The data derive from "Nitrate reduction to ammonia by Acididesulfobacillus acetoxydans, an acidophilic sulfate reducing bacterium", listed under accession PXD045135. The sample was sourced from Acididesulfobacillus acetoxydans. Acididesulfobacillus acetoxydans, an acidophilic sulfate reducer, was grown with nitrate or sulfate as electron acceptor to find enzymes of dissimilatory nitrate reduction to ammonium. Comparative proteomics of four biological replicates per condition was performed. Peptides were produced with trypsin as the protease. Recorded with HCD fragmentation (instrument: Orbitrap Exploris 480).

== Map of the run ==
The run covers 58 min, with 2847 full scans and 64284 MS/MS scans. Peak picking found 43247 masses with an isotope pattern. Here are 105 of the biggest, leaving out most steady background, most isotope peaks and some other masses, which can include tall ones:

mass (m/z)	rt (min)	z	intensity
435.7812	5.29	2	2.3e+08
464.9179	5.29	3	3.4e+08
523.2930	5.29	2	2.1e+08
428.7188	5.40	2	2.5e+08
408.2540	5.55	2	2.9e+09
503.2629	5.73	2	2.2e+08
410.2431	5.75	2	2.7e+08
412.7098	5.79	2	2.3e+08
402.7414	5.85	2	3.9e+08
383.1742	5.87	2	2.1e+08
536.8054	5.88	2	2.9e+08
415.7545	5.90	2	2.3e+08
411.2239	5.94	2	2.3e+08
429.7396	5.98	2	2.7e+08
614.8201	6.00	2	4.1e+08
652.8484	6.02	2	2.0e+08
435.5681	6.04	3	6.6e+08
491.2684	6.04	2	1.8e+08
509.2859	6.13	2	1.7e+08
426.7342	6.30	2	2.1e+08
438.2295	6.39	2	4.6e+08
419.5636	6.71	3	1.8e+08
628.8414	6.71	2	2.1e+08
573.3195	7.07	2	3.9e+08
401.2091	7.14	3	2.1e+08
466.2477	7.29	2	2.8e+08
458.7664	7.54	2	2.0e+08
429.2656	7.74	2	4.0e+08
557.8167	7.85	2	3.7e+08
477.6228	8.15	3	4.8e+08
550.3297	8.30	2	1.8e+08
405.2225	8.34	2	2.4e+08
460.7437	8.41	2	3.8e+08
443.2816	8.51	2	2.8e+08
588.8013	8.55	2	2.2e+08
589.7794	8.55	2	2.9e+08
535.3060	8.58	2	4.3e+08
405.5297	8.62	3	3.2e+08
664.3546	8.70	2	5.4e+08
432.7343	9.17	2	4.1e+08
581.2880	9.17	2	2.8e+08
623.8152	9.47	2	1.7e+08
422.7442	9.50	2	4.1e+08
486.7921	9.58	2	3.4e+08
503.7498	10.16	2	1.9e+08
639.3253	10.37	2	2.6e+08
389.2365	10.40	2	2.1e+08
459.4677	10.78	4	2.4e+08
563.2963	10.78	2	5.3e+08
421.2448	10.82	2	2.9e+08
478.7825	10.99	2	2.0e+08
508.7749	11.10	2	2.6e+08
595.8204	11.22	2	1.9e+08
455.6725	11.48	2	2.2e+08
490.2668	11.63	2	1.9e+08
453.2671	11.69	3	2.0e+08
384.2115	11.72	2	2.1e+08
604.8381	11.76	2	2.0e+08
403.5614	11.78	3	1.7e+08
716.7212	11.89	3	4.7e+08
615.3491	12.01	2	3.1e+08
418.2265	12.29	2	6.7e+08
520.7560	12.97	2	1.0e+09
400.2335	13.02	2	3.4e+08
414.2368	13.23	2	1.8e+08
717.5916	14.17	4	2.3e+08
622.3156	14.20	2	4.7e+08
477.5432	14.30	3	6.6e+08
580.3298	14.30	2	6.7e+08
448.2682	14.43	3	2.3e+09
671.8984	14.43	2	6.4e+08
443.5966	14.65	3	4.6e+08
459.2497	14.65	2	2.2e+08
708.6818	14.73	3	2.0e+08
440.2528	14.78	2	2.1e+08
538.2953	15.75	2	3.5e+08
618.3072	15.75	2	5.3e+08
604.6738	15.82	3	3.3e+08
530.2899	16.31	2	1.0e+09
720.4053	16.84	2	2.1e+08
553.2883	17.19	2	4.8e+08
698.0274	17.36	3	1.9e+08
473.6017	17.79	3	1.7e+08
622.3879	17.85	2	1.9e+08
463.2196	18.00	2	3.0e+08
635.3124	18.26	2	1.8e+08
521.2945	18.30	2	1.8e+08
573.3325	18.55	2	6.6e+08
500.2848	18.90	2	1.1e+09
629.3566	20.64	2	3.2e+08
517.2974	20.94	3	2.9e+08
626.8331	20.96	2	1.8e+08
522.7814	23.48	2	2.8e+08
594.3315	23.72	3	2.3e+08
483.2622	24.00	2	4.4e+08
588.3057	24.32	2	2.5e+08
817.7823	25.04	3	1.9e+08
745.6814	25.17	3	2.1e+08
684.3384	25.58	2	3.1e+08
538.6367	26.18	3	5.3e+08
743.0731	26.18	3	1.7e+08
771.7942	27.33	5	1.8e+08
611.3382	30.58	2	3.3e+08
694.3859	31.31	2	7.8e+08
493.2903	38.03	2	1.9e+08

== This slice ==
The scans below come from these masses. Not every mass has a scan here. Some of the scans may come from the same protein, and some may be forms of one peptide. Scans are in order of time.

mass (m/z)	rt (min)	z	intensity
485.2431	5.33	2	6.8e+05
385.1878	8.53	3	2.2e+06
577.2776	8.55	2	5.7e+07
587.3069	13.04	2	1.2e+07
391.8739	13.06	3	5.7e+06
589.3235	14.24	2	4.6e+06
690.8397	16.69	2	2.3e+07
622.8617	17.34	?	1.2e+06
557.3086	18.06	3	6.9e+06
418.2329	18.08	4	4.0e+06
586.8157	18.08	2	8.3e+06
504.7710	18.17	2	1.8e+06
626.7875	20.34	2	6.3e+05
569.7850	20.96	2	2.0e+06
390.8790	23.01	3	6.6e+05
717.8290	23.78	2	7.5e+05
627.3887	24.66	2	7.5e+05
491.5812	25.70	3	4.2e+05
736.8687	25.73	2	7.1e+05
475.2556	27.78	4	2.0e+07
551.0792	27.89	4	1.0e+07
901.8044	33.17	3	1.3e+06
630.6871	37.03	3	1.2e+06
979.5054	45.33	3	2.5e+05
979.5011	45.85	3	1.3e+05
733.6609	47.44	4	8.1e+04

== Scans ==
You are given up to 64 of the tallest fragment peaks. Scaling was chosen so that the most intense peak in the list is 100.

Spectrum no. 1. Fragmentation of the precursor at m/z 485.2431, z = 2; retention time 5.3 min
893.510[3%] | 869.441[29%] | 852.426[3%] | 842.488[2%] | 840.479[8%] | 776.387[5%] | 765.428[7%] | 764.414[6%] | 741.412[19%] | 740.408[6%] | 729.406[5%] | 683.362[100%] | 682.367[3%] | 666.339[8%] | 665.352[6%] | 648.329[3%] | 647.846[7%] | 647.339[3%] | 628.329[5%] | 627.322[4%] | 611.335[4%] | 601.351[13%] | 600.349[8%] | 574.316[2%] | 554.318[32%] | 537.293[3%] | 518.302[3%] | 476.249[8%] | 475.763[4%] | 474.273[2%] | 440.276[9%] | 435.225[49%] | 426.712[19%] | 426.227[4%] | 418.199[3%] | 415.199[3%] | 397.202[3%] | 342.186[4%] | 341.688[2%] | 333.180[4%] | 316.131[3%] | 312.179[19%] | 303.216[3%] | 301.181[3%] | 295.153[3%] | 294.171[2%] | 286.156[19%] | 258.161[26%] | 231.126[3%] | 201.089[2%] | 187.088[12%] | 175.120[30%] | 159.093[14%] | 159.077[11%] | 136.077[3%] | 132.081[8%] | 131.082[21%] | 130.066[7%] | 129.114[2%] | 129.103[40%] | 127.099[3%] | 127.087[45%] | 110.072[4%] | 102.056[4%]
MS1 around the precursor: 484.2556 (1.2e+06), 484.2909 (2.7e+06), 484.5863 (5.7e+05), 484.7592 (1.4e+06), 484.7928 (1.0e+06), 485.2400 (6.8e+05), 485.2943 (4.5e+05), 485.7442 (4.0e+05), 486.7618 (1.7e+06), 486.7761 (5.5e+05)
Annotation:
* 175.120 = y1 +R
* 474.273 = y4 +EGL
* 611.335 = y5 +H
* 682.367 = y6 +A
* 341.688 = y6²⁺
* 159.077 = b2 +SA
* 397.202 = y7-H2O²⁺
* 131.082 = a2
* 102.056 = Imm-E
* 110.072 = Imm-H
* 129.114 = Imm-R
Call: SAEAHEGLR
Confidence: fairly confident, 90%
Source protein: Isoleucine--tRNA ligase (ileS, A0A8S0W560)

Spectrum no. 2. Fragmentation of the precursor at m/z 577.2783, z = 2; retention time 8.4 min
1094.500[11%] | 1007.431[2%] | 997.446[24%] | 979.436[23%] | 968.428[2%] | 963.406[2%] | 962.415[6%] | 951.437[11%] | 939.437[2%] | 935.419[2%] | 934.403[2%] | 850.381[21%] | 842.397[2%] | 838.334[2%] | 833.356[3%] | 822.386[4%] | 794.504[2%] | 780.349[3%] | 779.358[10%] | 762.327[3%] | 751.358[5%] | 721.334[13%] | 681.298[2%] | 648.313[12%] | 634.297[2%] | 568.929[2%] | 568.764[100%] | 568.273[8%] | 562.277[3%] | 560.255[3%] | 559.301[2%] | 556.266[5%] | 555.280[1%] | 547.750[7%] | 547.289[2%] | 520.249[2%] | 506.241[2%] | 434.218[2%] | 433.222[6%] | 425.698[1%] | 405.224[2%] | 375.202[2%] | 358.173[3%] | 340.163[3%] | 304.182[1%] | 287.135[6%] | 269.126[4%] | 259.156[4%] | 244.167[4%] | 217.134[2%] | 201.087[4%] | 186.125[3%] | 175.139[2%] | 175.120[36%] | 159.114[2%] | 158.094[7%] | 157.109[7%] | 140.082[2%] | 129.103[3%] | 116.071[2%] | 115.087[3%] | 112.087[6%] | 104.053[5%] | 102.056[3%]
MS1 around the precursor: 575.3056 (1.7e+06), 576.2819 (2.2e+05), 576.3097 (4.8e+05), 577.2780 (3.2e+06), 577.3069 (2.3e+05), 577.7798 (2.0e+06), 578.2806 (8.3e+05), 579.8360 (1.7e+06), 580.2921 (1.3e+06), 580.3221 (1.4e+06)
Annotation:
* 175.120 = y1 +R
* 375.202 = y3 +AE
* 506.241 = y4 +M
* 634.297 = y5 +Q
* 721.334 = y6 +S
* 997.446 = y8 +FE
* 304.182 = b2 +RF
* 433.222 = b3 +E
* 520.249 = b4 +S
* 648.313 = b5 +Q
* 779.358 = b6 +M
* 850.381 = b7 +A
* 425.698 = b7²⁺
* 979.436 = b8 +E
* 157.109 = y1-H2O
* 158.094 = y1-NH3
* 287.135 = y2-NH3
* 358.173 = y3-NH3
* 762.327 = b6-NH3
* 833.356 = b7-NH3
* 962.415 = b8-NH3
* 405.224 = a3
* 751.358 = a6
* 951.437 = a8
* 568.273 = prec-H2O²⁺
* 568.764 = prec-NH3²⁺
* 201.087 = int(AE)
* 102.056 = Imm-E
* 104.053 = Imm-M
* 112.087 = Imm-R-NH3
Call: RFESQMAER
Confidence: confident, 99%
Source protein: Lysine--tRNA ligase (lysS, A0A8S0W1U6)

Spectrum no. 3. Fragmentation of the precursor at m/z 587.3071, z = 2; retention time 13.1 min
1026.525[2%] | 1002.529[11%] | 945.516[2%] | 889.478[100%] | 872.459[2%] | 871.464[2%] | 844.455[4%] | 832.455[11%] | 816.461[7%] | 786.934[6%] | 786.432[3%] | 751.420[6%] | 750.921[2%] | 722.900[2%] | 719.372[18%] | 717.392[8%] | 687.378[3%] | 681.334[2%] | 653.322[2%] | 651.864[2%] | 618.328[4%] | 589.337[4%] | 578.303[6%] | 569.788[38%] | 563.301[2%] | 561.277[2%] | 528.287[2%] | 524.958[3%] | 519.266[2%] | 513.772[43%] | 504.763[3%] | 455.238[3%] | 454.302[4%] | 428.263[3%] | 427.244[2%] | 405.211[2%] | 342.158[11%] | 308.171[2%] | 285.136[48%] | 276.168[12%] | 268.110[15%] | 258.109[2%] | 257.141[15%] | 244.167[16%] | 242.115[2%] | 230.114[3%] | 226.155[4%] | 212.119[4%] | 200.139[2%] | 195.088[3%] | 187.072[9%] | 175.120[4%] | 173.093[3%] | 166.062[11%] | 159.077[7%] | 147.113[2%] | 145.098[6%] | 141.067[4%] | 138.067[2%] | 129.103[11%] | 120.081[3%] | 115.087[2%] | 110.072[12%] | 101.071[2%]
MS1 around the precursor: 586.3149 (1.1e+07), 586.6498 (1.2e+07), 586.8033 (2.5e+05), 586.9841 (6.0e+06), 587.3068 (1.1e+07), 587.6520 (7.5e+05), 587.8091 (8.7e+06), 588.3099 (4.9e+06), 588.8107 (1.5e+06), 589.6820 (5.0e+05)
Annotation:
* 175.120 = y1 +R
* 276.168 = y2 +T
* 405.211 = y3 +E
* 618.328 = y5 +NV
* 719.372 = y6 +T
* 832.455 = y7 +L
* 889.478 = y8 +G
* 513.772 = y9²⁺ +H
* 285.136 = b2 +FH
* 342.158 = b3 +G
* 455.238 = b4 +L
* 871.464 = y8-H2O
* 872.459 = y8-NH3
* 504.763 = y9-H2O²⁺
* 257.141 = a2
* 427.244 = a4
* 578.303 = prec-H2O²⁺
* 195.088 = int(HG)
* 308.171 = int(HGL)
* 110.072 = Imm-H
* 120.081 = Imm-F
Call: FHGLTNVETR
Confidence: confident, 99%
Source protein: Lysine--tRNA ligase (lysS, A0A8S0W1U6)
Looks chimeric with: TAGEVQTLAER (2+, m/z 587.81): b2 173.093, b3 230.114, y5 589.337, y6 717.392, y7 816.461, y9 1002.529

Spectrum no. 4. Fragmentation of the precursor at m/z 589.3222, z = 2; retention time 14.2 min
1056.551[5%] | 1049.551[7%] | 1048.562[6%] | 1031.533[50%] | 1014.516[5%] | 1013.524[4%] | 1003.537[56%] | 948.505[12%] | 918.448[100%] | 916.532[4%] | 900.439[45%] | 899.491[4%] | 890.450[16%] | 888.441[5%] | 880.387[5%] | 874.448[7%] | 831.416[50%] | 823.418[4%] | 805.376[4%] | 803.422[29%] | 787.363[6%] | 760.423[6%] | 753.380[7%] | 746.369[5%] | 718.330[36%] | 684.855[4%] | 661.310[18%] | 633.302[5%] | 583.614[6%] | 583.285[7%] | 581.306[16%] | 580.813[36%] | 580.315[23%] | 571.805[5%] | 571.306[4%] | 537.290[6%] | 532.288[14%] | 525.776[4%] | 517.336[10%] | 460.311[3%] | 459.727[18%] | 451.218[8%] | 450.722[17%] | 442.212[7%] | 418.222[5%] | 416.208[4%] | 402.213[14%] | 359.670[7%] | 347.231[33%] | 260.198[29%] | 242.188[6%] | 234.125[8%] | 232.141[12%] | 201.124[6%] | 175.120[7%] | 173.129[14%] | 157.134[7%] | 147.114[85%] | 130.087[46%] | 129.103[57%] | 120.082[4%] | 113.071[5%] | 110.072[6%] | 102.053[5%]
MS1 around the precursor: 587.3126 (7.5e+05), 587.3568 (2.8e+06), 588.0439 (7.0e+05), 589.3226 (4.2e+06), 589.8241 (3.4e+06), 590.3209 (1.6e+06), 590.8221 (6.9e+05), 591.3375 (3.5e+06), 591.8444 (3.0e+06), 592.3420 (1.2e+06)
Annotation:
* 147.114 = y1 +K
* 260.198 = y2 +I
* 347.231 = y3 +S
* 460.311 = y4 +I
* 517.336 = y5 +G
* 760.423 = y7 +NE
* 916.532 = y8 +R
* 418.222 = b3 +NFR
* 661.310 = b5 +NE
* 718.330 = b6 +G
* 359.670 = b6²⁺
* 831.416 = b7 +I
* 416.208 = b7²⁺
* 918.448 = b8 +S
* 459.727 = b8²⁺
* 1031.533 = b9 +I
* 129.103 = y1-H2O
* 130.087 = y1-NH3
* 242.188 = y2-H2O
* 899.491 = y8-NH3
* 900.439 = b8-H2O
* 450.722 = b8-H2O²⁺
* 451.218 = b8-NH3²⁺
* 1013.524 = b9-H2O
* 234.125 = a2
* 803.422 = a7
* 890.450 = a8
* 1003.537 = a9
* 580.315 = prec-H2O²⁺
* 580.813 = prec-NH3²⁺
* 173.129 = int(IS-CO)
* 201.124 = int(IS)
* 120.082 = Imm-F
Call: NFRNEGISIK
Confidence: confident, 99%
Source protein: Lysine--tRNA ligase (lysS, A0A8S0W1U6)

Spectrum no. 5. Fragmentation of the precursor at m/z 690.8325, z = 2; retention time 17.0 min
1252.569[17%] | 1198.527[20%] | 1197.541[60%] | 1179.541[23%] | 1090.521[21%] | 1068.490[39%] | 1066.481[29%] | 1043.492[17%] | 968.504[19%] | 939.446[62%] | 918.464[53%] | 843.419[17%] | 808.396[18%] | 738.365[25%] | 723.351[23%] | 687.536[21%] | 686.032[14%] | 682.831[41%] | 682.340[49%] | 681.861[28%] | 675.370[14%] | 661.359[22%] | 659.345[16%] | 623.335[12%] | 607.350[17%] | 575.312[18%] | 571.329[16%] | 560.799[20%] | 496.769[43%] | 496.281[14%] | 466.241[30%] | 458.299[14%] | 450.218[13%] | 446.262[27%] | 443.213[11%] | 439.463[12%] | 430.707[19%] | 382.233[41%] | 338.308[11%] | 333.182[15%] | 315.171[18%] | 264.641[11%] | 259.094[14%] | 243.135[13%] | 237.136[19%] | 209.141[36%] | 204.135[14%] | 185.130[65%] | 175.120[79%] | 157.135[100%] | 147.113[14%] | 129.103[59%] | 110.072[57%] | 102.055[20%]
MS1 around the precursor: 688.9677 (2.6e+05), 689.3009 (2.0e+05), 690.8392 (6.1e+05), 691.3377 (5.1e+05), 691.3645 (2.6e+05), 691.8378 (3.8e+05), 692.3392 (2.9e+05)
Annotation:
* 175.120 = y1 +R
* 466.241 = y3 +YQ
* 808.396 = y6 +DNL
* 1066.481 = y8 +EE
* 1252.569 = y9 +W
* 102.055 = Imm-E
Call: KWEEDNLYQR
Confidence: fairly confident, 90%
Source protein: Isoleucine--tRNA ligase (ileS, A0A8S0W560)

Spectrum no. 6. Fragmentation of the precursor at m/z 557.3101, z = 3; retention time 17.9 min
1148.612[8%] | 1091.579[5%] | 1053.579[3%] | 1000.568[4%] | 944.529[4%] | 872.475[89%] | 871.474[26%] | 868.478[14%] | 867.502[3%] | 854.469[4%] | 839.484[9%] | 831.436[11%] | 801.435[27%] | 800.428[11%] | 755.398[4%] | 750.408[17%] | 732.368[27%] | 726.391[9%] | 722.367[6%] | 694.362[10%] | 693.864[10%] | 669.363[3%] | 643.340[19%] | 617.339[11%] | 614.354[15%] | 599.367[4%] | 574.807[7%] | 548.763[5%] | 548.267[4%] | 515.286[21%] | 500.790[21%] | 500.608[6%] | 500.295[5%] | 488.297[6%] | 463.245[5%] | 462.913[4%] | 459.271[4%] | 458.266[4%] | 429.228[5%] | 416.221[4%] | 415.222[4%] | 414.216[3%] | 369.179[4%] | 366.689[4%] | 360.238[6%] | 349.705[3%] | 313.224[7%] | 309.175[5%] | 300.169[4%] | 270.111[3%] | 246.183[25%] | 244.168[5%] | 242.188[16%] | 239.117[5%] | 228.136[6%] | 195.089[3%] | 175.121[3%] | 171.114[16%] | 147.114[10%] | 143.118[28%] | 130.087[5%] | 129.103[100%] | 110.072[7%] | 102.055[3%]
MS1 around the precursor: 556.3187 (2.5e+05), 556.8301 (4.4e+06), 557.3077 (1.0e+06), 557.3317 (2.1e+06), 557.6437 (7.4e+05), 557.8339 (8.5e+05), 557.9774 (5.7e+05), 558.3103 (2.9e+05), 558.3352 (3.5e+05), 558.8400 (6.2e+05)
Annotation:
* 147.114 = y1 +K
* 360.238 = y3 +GR
* 488.297 = y4 +Q
* 617.339 = y5 +E
* 309.175 = y5²⁺
* 732.368 = y6 +D
* 366.689 = y6²⁺
* 831.436 = y7 +V
* 416.221 = y7²⁺
* 944.529 = y8 +L
* 1091.579 = y9 +F
* 1148.612 = y10 +G
* 574.807 = y10²⁺
* 643.340 = y11²⁺ +H
* 693.864 = y12²⁺ +T
* 462.913 = y12³⁺
* 750.408 = y13²⁺ +L
* 500.608 = y13³⁺
* 171.114 = b2 +AV
* 726.391 = b7
* 839.484 = b8 +L
* 1053.579 = b10 +VD
* 129.103 = y1-H2O
* 130.087 = y1-NH3
* 300.169 = y5-H2O²⁺
* 143.118 = a2
* 102.055 = Imm-E
* 110.072 = Imm-H
* 463.245 = y12³⁺+i
* 694.362 = y12²⁺+i
Call: AVLTHGFLVDEQGRK
Confidence: confident, 99%
Source protein: Isoleucine--tRNA ligase (ileS, A0A8S0W560)
Looks chimeric with: LKAWVGPDVK (2+, m/z 556.83): b2 242.188, y2 246.183, b3 313.224, y4 458.266, y5 515.286, y6 614.354, y8 871.474

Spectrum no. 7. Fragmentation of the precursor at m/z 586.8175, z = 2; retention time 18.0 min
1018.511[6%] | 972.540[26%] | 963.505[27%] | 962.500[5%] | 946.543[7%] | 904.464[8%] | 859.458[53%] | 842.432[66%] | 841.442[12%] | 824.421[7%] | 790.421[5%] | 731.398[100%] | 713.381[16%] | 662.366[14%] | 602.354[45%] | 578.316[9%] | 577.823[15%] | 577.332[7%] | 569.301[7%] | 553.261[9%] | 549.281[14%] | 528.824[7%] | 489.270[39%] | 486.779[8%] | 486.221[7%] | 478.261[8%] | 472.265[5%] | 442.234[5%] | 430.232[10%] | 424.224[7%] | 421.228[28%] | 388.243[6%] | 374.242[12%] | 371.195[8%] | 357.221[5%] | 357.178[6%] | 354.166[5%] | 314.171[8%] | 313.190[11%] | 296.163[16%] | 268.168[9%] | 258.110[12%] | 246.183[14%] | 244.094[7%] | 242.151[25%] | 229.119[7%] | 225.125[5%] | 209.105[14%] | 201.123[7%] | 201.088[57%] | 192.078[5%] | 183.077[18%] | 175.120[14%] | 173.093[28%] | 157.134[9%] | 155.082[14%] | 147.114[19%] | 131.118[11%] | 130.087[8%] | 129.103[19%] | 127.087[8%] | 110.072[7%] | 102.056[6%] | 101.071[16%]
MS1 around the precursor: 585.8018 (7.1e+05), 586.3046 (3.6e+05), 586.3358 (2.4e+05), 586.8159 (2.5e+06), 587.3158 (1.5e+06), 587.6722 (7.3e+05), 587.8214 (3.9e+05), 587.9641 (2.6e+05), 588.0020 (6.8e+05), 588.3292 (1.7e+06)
Annotation:
* 147.114 = y1 +K
* 246.183 = y2 +V
* 374.242 = y3 +Q
* 489.270 = y4 +D
* 602.354 = y5 +I
* 731.398 = y6 +E
* 859.458 = y7 +Q
* 430.232 = y7²⁺
* 972.540 = y8 +L
* 486.779 = y8²⁺
* 201.088 = b2 +EA
* 314.171 = b3 +L
* 442.234 = b4 +Q
* 129.103 = y1-H2O
* 130.087 = y1-NH3
* 713.381 = y6-H2O
* 841.442 = y7-H2O
* 842.432 = y7-NH3
* 421.228 = y7-H2O²⁺
* 478.261 = y8-NH3²⁺
* 183.077 = b2-H2O
* 296.163 = b3-H2O
* 424.224 = b4-H2O
* 553.261 = b5-H2O
* 102.056 = a1
* 173.093 = a2
* 201.123 = int(ID-CO)
* 229.119 = int(ID)
* 242.151 = int(LQ)
* 244.094 = int(DQ)
* 258.110 = int(QE)
* 313.190 = int(ALQ)
* 357.178 = int(IDQ)
* 371.195 = int(LQE)
* 486.221 = int(QEID)
* 101.071 = Imm-Q
Call: EALQEIDQVK
Confidence: confident, 99%
Source protein: Isoleucine--tRNA ligase (ileS, A0A8S0W560)

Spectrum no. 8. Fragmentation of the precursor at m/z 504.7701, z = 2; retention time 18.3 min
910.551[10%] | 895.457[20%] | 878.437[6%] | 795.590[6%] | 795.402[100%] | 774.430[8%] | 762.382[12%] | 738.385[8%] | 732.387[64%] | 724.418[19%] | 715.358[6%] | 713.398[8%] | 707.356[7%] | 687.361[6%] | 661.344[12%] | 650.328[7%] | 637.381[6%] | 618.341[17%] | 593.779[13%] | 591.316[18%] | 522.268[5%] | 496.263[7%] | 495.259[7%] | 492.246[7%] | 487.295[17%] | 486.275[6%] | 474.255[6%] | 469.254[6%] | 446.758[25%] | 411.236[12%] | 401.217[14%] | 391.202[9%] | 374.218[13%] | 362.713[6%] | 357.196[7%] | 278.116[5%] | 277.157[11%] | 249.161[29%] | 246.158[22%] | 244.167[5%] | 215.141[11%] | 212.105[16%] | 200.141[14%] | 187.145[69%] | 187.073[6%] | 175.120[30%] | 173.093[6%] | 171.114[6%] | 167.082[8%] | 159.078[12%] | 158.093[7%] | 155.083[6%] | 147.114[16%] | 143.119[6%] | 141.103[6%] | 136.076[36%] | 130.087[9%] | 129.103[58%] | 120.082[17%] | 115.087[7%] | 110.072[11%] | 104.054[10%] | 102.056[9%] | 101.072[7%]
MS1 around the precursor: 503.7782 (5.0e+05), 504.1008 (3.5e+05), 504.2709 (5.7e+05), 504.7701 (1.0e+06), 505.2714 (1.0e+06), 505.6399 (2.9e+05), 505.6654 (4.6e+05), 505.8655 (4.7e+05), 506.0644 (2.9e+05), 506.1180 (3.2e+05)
Annotation:
* 175.120 = y1 +R
* 374.218 = y3 +AQ
* 487.295 = y4 +I
* 618.341 = y5 +M
* 732.387 = y6 +N
* 895.457 = y7 +Y
* 277.157 = b2 +IY
* 391.202 = b3 +N
* 158.093 = y1-NH3
* 357.196 = y3-NH3
* 715.358 = y6-NH3
* 878.437 = y7-NH3
* 249.161 = a2
* 496.263 = prec-NH3²⁺
* 101.072 = Imm-Q
* 104.054 = Imm-M
* 136.076 = Imm-Y
Call: IYNMIAQR
Confidence: confident, 99%
Source protein: Isoleucine--tRNA ligase (ileS, A0A8S0W560)
Looks chimeric with: TIGFVETSR (2+, m/z 505.27): b2 215.141, y4 492.246, y5 591.316, y6 738.385, y7 795.402

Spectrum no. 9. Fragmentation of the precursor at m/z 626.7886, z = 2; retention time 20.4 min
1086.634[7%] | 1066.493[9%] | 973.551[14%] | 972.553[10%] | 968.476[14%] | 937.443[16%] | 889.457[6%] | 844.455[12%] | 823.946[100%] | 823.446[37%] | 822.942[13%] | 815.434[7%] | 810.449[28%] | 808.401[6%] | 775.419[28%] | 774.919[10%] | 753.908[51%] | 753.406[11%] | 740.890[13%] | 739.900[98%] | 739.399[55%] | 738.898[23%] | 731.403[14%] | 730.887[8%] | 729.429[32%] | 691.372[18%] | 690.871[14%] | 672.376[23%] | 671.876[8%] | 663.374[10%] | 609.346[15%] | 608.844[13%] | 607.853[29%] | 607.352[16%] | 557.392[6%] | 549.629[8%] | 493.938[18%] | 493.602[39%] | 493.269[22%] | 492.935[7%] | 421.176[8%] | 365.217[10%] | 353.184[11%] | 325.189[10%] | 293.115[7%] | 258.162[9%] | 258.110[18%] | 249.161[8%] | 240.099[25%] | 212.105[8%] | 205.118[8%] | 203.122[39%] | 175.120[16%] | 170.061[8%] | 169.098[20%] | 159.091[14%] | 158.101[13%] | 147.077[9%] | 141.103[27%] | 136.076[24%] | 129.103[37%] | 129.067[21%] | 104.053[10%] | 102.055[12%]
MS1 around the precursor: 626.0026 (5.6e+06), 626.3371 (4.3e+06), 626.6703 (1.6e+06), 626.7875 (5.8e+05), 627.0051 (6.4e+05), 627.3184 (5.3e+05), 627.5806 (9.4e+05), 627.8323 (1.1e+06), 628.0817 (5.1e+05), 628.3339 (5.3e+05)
Compared with scan 5, this peptide measures about 128.09 Da lighter. The peaks in common include scan 5's y1, y6 and y8.
Annotation:
* 175.120 = y1 +R
* 808.401 = y6
* 937.443 = y7 +E
* 1066.493 = y8 +E
* 102.055 = Imm-E
* 136.076 = Imm-Y
* 159.091 = Imm-W
Call: WEEDNLYQR
Confidence: fairly confident, 90%
Source protein: Isoleucine--tRNA ligase (ileS, A0A8S0W560)

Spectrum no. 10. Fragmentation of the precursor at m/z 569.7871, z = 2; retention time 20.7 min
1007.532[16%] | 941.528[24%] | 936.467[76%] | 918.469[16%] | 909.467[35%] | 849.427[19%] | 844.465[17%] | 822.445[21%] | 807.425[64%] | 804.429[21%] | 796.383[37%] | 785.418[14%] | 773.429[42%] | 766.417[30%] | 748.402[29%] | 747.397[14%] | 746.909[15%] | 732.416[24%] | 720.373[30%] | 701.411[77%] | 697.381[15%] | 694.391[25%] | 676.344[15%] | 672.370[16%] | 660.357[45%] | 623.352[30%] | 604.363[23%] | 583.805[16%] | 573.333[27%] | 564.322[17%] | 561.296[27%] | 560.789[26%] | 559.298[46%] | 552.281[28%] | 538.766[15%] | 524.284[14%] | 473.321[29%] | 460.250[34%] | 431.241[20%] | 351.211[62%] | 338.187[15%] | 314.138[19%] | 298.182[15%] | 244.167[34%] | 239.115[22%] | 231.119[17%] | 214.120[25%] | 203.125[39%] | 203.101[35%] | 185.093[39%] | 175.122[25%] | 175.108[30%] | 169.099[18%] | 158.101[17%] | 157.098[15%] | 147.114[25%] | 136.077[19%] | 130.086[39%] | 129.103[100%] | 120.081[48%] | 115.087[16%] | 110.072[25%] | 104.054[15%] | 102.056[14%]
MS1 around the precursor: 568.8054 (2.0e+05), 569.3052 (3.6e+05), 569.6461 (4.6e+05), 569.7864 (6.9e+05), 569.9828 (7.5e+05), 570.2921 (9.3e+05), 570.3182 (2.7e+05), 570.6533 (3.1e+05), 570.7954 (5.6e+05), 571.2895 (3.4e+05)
Annotation:
* 147.114 = y1 +K
* 244.167 = y2 +P
* 573.333 = y5 +LDT
* 660.357 = y6 +S
* 807.425 = y7 +F
* 936.467 = y8 +E
* 203.101 = b2 +TT
* 129.103 = y1-H2O
* 130.086 = y1-NH3
* 918.469 = y8-H2O
* 185.093 = b2-H2O
* 314.138 = b3-H2O
* 175.108 = a2
* 560.789 = prec-H2O²⁺
* 102.056 = Imm-E
* 120.081 = Imm-F
Call: TTEFSLDTPK
Confidence: confident, 99%
Source protein: Rieske (2Fe-2S) iron-sulfur domain protein (DEACI_0394, A0A8S0WW04)
Looks chimeric with: THVVDLTPATIQANAR (3+, m/z 569.65): b2 239.115, b5 552.281, y5 559.298, y7 773.429, y8 844.465

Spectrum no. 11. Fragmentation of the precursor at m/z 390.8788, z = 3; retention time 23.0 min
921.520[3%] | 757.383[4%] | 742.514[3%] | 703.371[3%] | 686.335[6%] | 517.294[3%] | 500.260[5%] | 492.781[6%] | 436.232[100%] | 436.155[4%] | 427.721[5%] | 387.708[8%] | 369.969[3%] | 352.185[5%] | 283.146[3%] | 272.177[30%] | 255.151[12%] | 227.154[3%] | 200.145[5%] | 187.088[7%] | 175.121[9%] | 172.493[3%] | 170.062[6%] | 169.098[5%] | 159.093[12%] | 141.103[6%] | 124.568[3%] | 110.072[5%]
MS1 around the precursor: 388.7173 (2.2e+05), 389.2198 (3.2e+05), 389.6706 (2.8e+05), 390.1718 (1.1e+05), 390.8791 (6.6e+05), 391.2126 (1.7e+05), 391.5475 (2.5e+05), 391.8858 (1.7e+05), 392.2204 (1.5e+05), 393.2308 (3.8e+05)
Annotation:
* 175.121 = y1 +R
* 517.294 = y4 +GRE
* 703.371 = y5 +W
* 352.185 = y5²⁺
* 387.708 = y6²⁺ +A
* 436.232 = y7²⁺ +P
* 492.781 = y8²⁺ +I
* 500.260 = y4-NH3
* 686.335 = y5-NH3
* 757.383 = y6-NH3
* 427.721 = y7-NH3²⁺
* 272.177 = a2
* 141.103 = int(PA-CO)
* 169.098 = int(PA)
* 159.093 = Imm-W
Call: WIPAWGRER
Confidence: confident, 99%
Source protein: Isoleucine--tRNA ligase (ileS, A0A8S0W560)

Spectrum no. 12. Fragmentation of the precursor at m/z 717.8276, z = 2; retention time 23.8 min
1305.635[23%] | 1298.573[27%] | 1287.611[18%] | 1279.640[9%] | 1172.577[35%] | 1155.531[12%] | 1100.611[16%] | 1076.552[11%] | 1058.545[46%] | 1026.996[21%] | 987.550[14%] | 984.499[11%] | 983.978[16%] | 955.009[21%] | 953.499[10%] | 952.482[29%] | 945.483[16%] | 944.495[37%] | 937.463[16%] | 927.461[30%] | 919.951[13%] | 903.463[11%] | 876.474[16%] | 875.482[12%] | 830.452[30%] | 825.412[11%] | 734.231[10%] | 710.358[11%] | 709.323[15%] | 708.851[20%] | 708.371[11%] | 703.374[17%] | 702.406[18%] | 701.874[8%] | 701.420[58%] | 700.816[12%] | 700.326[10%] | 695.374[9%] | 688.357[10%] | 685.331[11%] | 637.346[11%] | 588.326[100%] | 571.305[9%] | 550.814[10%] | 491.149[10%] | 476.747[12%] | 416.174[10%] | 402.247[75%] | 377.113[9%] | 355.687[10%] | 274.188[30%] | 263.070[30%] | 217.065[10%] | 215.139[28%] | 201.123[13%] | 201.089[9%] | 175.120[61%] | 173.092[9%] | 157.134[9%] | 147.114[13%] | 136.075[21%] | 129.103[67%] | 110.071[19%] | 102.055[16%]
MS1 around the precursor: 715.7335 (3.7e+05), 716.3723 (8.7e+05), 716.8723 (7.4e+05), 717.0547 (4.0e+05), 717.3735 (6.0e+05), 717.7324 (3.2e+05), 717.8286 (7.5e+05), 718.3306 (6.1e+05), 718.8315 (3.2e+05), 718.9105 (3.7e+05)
Annotation:
* 175.120 = y1 +R
* 274.188 = y2 +V
* 402.247 = y3 +Q
* 588.326 = y4 +W
* 830.452 = y6 +EL
* 944.495 = y7 +N
* 1058.545 = y8 +N
* 1172.577 = y9 +N
* 1287.611 = y10 +D
* 263.070 = b2 +M(+15.99)D
* 377.113 = b3 +N
* 571.305 = y4-NH3
* 927.461 = y7-NH3
* 102.055 = Imm-E
Call: M(+15.99)DNNNELWQVR
Confidence: confident, 99%
Source protein: Lysine--tRNA ligase (lysS, A0A8S0W1U6)

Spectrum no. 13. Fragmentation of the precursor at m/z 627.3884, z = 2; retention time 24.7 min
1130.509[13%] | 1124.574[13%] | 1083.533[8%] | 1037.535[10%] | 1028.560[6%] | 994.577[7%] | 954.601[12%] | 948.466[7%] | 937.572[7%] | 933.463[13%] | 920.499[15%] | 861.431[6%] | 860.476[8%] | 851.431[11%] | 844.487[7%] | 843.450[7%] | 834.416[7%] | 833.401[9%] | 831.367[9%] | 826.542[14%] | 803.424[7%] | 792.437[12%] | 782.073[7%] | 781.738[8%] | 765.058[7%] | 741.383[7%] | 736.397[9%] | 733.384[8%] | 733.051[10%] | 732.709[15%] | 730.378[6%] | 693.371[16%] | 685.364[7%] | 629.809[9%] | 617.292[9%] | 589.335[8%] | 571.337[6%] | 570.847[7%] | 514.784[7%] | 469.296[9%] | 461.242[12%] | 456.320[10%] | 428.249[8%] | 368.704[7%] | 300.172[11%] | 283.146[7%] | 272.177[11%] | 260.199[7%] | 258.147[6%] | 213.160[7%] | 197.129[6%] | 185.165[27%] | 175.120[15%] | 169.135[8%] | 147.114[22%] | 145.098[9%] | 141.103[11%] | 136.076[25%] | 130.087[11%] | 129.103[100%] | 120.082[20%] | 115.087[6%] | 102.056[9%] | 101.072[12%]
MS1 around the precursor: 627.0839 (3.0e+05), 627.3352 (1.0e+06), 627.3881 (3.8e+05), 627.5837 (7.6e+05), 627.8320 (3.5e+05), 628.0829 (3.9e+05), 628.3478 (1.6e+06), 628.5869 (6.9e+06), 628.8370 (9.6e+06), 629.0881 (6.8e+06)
Annotation:
* 147.114 = y1 +K
* 260.199 = y2 +L
* 456.320 = y4 +PV
* 826.542 = y7 +KEL
* 954.601 = y8 +Q
* 570.847 = y9²⁺ +W
* 300.172 = b2 +LW
* 685.364 = b5 +QKE
* 994.577 = b8 +LPV
* 129.103 = y1-H2O
* 130.087 = y1-NH3
* 937.572 = y8-NH3
* 469.296 = y8-NH3²⁺
* 272.177 = a2
* 101.072 = Imm-Q
* 102.056 = Imm-E
Call: LWQKELPVLK
Confidence: confident, 99%
Source protein: Isoleucine--tRNA ligase (ileS, A0A8S0W560)

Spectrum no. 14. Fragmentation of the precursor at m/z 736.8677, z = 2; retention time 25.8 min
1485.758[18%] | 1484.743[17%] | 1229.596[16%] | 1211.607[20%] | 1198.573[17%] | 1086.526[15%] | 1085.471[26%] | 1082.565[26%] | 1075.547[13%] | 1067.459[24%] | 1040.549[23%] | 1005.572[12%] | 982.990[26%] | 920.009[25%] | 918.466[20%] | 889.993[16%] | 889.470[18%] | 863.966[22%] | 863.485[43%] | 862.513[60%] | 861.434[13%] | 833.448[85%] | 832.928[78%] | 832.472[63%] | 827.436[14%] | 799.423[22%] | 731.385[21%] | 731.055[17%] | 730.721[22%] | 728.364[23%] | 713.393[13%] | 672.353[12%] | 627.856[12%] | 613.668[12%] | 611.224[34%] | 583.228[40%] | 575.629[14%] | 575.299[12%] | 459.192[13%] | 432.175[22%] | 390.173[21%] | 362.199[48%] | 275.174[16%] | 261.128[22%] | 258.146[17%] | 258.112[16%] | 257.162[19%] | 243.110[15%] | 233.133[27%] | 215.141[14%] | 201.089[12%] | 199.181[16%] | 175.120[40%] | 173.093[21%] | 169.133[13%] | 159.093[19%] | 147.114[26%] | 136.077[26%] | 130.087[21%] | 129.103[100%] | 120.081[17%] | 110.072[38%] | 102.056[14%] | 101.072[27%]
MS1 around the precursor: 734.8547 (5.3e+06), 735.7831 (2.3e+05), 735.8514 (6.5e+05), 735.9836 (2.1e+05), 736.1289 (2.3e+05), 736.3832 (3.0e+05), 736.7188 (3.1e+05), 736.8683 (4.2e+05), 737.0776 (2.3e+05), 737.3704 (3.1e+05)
Annotation:
* 147.114 = y1 +K
* 275.174 = y2 +Q
* 862.513 = y7
* 611.224 = b5
* 1085.471 = b9
* 1198.573 = b10 +L
* 129.103 = y1-H2O
* 130.087 = y1-NH3
* 257.162 = y2-H2O
* 258.146 = y2-NH3
* 1067.459 = b9-H2O
* 583.228 = a5
* 728.364 = prec-NH3²⁺
* 101.072 = Imm-Q
* 110.072 = Imm-H
* 136.077 = Imm-Y
* 159.093 = Imm-W
Call: GDWDHPYLTLQK
Confidence: fairly confident, 90%
Source protein: Isoleucine--tRNA ligase (ileS, A0A8S0W560)

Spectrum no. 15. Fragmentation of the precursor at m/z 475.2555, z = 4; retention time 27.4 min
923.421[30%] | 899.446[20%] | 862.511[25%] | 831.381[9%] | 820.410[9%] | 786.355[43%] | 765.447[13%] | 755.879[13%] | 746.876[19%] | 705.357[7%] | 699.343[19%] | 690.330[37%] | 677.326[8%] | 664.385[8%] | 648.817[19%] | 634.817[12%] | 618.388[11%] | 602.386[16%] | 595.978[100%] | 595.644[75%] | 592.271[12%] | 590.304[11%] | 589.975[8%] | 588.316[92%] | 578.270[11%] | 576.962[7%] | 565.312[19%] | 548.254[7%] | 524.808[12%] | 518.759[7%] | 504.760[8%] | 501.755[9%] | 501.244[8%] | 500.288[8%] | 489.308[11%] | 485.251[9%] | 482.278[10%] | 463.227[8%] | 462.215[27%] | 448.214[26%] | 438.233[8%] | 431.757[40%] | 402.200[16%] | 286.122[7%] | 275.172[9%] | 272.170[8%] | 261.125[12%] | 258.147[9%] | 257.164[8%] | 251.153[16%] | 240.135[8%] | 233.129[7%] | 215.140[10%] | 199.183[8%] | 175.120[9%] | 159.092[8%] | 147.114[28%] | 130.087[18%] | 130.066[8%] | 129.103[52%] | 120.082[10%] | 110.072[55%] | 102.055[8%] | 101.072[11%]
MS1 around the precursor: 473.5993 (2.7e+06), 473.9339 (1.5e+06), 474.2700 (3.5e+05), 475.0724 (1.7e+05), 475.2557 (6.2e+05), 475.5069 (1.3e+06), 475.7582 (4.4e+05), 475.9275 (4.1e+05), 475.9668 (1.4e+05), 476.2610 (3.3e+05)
Against scan 14, the neutral mass is about 425.27 Da heavier. The peaks in common include that scan's y1, y2 and y7.
Annotation:
* 147.114 = y1 +K
* 275.172 = y2 +Q
* 489.308 = y4 +TL
* 602.386 = y5 +L
* 765.447 = y6 +Y
* 862.511 = y7 +P
* 431.757 = y7²⁺
* 500.288 = y8²⁺ +H
* 595.644 = y15³⁺
* 899.446 = b8
* 518.759 = b9²⁺ +H
* 648.817 = b11²⁺ +PY
* 705.357 = b12²⁺ +L
* 755.879 = b13²⁺ +T
* 129.103 = y1-H2O
* 130.087 = y1-NH3
* 257.164 = y2-H2O
* 258.147 = y2-NH3
* 699.343 = y11-H2O²⁺
* 746.876 = b13-H2O²⁺
* 101.072 = Imm-Q
* 110.072 = Imm-H
* 159.092 = Imm-W
* 595.978 = y15³⁺+i
Call: LGVRGDWDHPYLTLQK
Confidence: confident, 99%
Source protein: Isoleucine--tRNA ligase (ileS, A0A8S0W560)

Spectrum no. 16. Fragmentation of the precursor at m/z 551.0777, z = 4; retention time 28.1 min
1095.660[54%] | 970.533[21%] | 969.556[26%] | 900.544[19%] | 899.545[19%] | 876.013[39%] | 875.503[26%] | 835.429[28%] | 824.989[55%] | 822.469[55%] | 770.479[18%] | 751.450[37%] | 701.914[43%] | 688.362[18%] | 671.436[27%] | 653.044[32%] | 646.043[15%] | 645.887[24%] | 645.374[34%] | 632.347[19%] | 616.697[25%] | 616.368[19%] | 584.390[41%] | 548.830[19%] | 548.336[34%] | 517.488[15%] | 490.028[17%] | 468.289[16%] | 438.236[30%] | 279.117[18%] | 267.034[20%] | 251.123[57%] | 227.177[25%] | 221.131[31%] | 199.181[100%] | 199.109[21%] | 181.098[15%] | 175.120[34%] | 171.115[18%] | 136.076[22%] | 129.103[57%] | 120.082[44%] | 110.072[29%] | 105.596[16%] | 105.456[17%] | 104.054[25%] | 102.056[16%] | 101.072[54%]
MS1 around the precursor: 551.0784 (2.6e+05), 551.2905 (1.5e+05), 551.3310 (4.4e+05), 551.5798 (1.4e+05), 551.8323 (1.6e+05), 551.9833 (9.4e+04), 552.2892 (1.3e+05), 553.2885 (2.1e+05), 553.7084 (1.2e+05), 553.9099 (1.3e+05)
Annotation:
* 175.120 = y1 +R
* 584.390 = y5
* 671.436 = y6 +S
* 770.479 = y7 +V
* 899.545 = y8 +E
* 1095.660 = y10 +PV
* 548.336 = y10²⁺
* 645.374 = y12²⁺ +GH
* 701.914 = y13²⁺ +I
* 468.289 = y13³⁺
* 751.450 = y14²⁺ +V
* 824.989 = y15²⁺ +F
* 875.503 = y16²⁺ +T
* 616.368 = y17³⁺ +P
* 227.177 = b2 +LI
* 199.181 = a2
* 171.115 = int(IG)
* 181.098 = int(PT-H2O)
* 199.109 = int(PT)
* 101.072 = Imm-Q
* 102.056 = Imm-E
* 110.072 = Imm-H
* 120.082 = Imm-F
* 616.697 = y17³⁺+i
* 900.544 = y8+i
Call: LIQPTFVIGHPVEVSPLAKR
Confidence: confident, 99%
Source protein: Lysine--tRNA ligase (lysS, A0A8S0W1U6)

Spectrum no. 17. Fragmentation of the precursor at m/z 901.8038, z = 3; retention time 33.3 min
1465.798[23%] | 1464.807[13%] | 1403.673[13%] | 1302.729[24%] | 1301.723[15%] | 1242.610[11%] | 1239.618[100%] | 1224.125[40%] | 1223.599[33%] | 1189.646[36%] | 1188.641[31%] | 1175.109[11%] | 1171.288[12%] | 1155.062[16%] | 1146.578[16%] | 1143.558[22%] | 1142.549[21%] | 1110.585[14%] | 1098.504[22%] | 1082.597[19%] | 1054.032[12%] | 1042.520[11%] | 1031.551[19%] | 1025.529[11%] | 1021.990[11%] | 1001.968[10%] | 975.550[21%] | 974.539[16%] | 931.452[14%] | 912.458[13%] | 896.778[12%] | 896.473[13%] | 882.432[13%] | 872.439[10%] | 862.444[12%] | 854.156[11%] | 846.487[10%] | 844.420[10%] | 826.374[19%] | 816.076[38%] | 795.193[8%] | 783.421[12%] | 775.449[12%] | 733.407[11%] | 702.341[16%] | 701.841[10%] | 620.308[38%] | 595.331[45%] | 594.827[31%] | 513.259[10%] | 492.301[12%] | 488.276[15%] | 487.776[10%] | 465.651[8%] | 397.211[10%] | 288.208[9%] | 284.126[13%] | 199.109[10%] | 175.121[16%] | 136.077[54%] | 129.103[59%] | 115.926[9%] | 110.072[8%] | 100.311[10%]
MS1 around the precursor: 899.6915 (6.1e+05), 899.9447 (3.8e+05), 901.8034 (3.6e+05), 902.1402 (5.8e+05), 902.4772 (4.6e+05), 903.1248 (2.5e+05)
Annotation:
* 175.121 = y1 +R
* 288.208 = y2 +L
* 492.301 = y4 +GF
* 783.421 = y6 +QY
* 912.458 = y7 +E
* 1142.549 = y9 +TE
* 1239.618 = y10 +P
* 620.308 = y10²⁺
* 701.841 = y11²⁺ +Y
* 775.449 = b7
* 846.487 = b8 +A
* 974.539 = b9 +Q
* 487.776 = b9²⁺
* 1188.641 = b11 +VD
* 594.827 = b11²⁺
* 1301.723 = b12 +L
* 1464.807 = b13 +Y
* 896.473 = b16²⁺ +PTE
* 110.072 = Imm-H
* 136.077 = Imm-Y
* 595.331 = b11²⁺+i
* 702.341 = y11²⁺+i
* 1143.558 = y9+i
* 1189.646 = b11+i
* 1302.729 = b12+i
Call: LVNHPLTAQVDLYPTEEQYGFLR
Confidence: confident, 99%
Source protein: Isoleucine--tRNA ligase (ileS, A0A8S0W560)

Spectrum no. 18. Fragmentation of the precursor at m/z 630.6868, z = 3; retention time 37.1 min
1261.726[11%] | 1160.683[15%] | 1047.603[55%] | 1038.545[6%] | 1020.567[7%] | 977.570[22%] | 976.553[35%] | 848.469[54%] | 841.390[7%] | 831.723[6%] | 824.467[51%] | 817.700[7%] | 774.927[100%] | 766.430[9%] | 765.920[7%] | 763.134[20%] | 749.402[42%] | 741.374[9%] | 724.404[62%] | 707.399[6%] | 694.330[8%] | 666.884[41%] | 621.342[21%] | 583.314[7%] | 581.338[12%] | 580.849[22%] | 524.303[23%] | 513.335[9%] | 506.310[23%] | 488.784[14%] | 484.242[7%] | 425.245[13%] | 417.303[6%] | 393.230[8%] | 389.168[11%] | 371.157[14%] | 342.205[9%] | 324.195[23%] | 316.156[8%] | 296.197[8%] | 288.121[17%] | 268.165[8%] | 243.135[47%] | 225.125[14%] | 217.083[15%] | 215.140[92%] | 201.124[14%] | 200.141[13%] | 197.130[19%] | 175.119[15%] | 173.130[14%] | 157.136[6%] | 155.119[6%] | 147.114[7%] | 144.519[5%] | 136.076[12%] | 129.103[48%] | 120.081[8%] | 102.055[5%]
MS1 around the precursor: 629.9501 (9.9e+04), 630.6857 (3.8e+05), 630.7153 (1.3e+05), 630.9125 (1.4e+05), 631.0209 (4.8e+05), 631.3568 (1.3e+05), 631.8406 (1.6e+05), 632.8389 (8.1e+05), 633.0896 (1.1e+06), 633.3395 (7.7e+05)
Annotation:
* 175.119 = y1 +R
* 393.230 = y3 +FA
* 506.310 = y4 +I
* 621.342 = y5 +D
* 749.402 = y6 +Q
* 848.469 = y7 +V
* 976.553 = y8 +K
* 488.784 = y8²⁺
* 1047.603 = y9 +A
* 524.303 = y9²⁺
* 1160.683 = y10 +I
* 580.849 = y10²⁺
* 1261.726 = y11 +T
* 666.884 = y12²⁺ +A
* 724.404 = y13²⁺ +D
* 774.927 = y14²⁺ +T
* 824.467 = y15²⁺ +V
* 243.135 = b2 +EL
* 342.205 = b3 +V
* 765.920 = y14-H2O²⁺
* 225.125 = b2-H2O
* 324.195 = b3-H2O
* 425.245 = b4-H2O
* 102.055 = a1
* 215.140 = a2
* 173.130 = int(VT-CO)
* 200.141 = int(AK)
* 201.124 = int(VT)
* 217.083 = int(TD)
* 288.121 = int(TDA)
* 389.168 = int(TDAT)
* 120.081 = Imm-F
Call: ELVTDATIAKVQDIFAR
Confidence: confident, 99%
Source protein: Isoleucine--tRNA ligase (ileS, A0A8S0W560)

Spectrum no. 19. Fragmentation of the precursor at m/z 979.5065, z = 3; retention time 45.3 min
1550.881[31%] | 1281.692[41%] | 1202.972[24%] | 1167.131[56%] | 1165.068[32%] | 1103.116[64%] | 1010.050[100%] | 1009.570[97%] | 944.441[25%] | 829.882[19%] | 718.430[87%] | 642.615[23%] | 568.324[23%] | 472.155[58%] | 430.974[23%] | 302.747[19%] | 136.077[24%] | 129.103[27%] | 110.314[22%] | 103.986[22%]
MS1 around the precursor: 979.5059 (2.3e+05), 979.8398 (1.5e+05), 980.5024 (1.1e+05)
Annotation:
* 718.430 = y6
* 1550.881 = y13
* 1010.050 = y17²⁺
* 1103.116 = y19²⁺ +SV
* 1281.692 = y22²⁺ +DIE
* 472.155 = b5-H2O
* 136.077 = Imm-Y
Call: EGGMDIESVPEELIYKVN(+0.98)VDPIYGLR
Confidence: doubtful, 35%
Runners-up: EGGMDIESVPEELIYKVNVDPIYGLR picked at isotope +1, doubtful, 20%
Source protein: Succinate-CoA ligase (ADP-forming) (DEACI_2821, A0A8S0X6C8), if the peptide is right

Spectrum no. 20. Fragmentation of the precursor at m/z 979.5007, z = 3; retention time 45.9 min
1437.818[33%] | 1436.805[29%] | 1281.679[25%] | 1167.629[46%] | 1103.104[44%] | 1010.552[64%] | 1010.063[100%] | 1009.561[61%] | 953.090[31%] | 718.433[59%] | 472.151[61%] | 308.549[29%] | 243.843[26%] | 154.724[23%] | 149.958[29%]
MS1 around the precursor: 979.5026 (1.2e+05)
Annotation: nothing assigned
Call: not identified

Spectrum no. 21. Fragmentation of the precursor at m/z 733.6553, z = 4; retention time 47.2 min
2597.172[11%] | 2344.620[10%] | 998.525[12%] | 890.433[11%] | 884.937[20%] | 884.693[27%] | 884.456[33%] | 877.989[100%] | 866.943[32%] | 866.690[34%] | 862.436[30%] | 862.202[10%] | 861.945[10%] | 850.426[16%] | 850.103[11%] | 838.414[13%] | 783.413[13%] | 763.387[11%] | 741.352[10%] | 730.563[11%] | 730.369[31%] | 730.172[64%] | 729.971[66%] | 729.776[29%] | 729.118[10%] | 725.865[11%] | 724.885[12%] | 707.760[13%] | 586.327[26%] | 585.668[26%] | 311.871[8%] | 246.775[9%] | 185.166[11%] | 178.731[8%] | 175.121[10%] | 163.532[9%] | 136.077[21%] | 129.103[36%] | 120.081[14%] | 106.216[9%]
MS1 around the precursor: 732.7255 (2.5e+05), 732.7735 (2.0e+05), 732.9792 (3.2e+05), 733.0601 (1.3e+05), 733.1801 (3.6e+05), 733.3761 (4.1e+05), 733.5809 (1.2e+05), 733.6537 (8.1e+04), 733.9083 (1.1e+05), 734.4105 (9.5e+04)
Annotation: nothing assigned
Call: no peptide assigned

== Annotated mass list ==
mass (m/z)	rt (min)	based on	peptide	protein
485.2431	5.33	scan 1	SAEAHEGLR	ileS
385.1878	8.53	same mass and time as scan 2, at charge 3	RFESQMAER	lysS
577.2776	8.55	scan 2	RFESQMAER	lysS
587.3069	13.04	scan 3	FHGLTNVETR	lysS
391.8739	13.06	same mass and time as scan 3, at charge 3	FHGLTNVETR	lysS
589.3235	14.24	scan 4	NFRNEGISIK	lysS
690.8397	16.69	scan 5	KWEEDNLYQR	ileS
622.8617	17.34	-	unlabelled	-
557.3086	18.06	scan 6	AVLTHGFLVDEQGRK	ileS
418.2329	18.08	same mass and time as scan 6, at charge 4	AVLTHGFLVDEQGRK	ileS
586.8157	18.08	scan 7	EALQEIDQVK	ileS
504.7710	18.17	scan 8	IYNMIAQR	ileS
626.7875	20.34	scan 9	WEEDNLYQR	ileS
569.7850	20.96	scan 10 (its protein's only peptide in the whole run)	TTEFSLDTPK	Rieske (2Fe-2S) iron-sulfur domain protein (A0A8S0WW04) (rests on one peptide)
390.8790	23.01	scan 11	WIPAWGRER	ileS
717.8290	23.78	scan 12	M(+15.99)DNNNELWQVR	lysS
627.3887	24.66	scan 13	LWQKELPVLK	ileS
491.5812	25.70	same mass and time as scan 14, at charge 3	GDWDHPYLTLQK	ileS
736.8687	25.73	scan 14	GDWDHPYLTLQK	ileS
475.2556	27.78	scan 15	LGVRGDWDHPYLTLQK	ileS
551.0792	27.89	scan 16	LIQPTFVIGHPVEVSPLAKR	lysS
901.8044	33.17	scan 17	LVNHPLTAQVDLYPTEEQYGFLR	ileS
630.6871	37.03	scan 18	ELVTDATIAKVQDIFAR	ileS
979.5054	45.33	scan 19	EGGMDIESVPEELIYKVN(+0.98)VDPIYGLR (only a guess)	Succinate-CoA ligase (ADP-forming) (A0A8S0X6C8), if the peptide is right
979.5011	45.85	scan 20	unlabelled	-
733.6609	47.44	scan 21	unlabelled	-

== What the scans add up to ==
- Scans 1, 5, 6, 7, 8, 9, 11, 13, 14, 15, 17 and 18: 12 peptides of Isoleucine--tRNA ligase (ileS, A0A8S0W560). These scans cover residues 30-39, 143-158, 276-285, 421-447, 473-489, 580-594, 822-844 and 873-881 of its 924 residues.
- Scans 2, 3, 4, 12 and 16: 5 peptides of Lysine--tRNA ligase (lysS, A0A8S0W1U6). These scans cover residues 1-11, 139-148, 243-252, 365-384 and 420-428 of its 492 residues.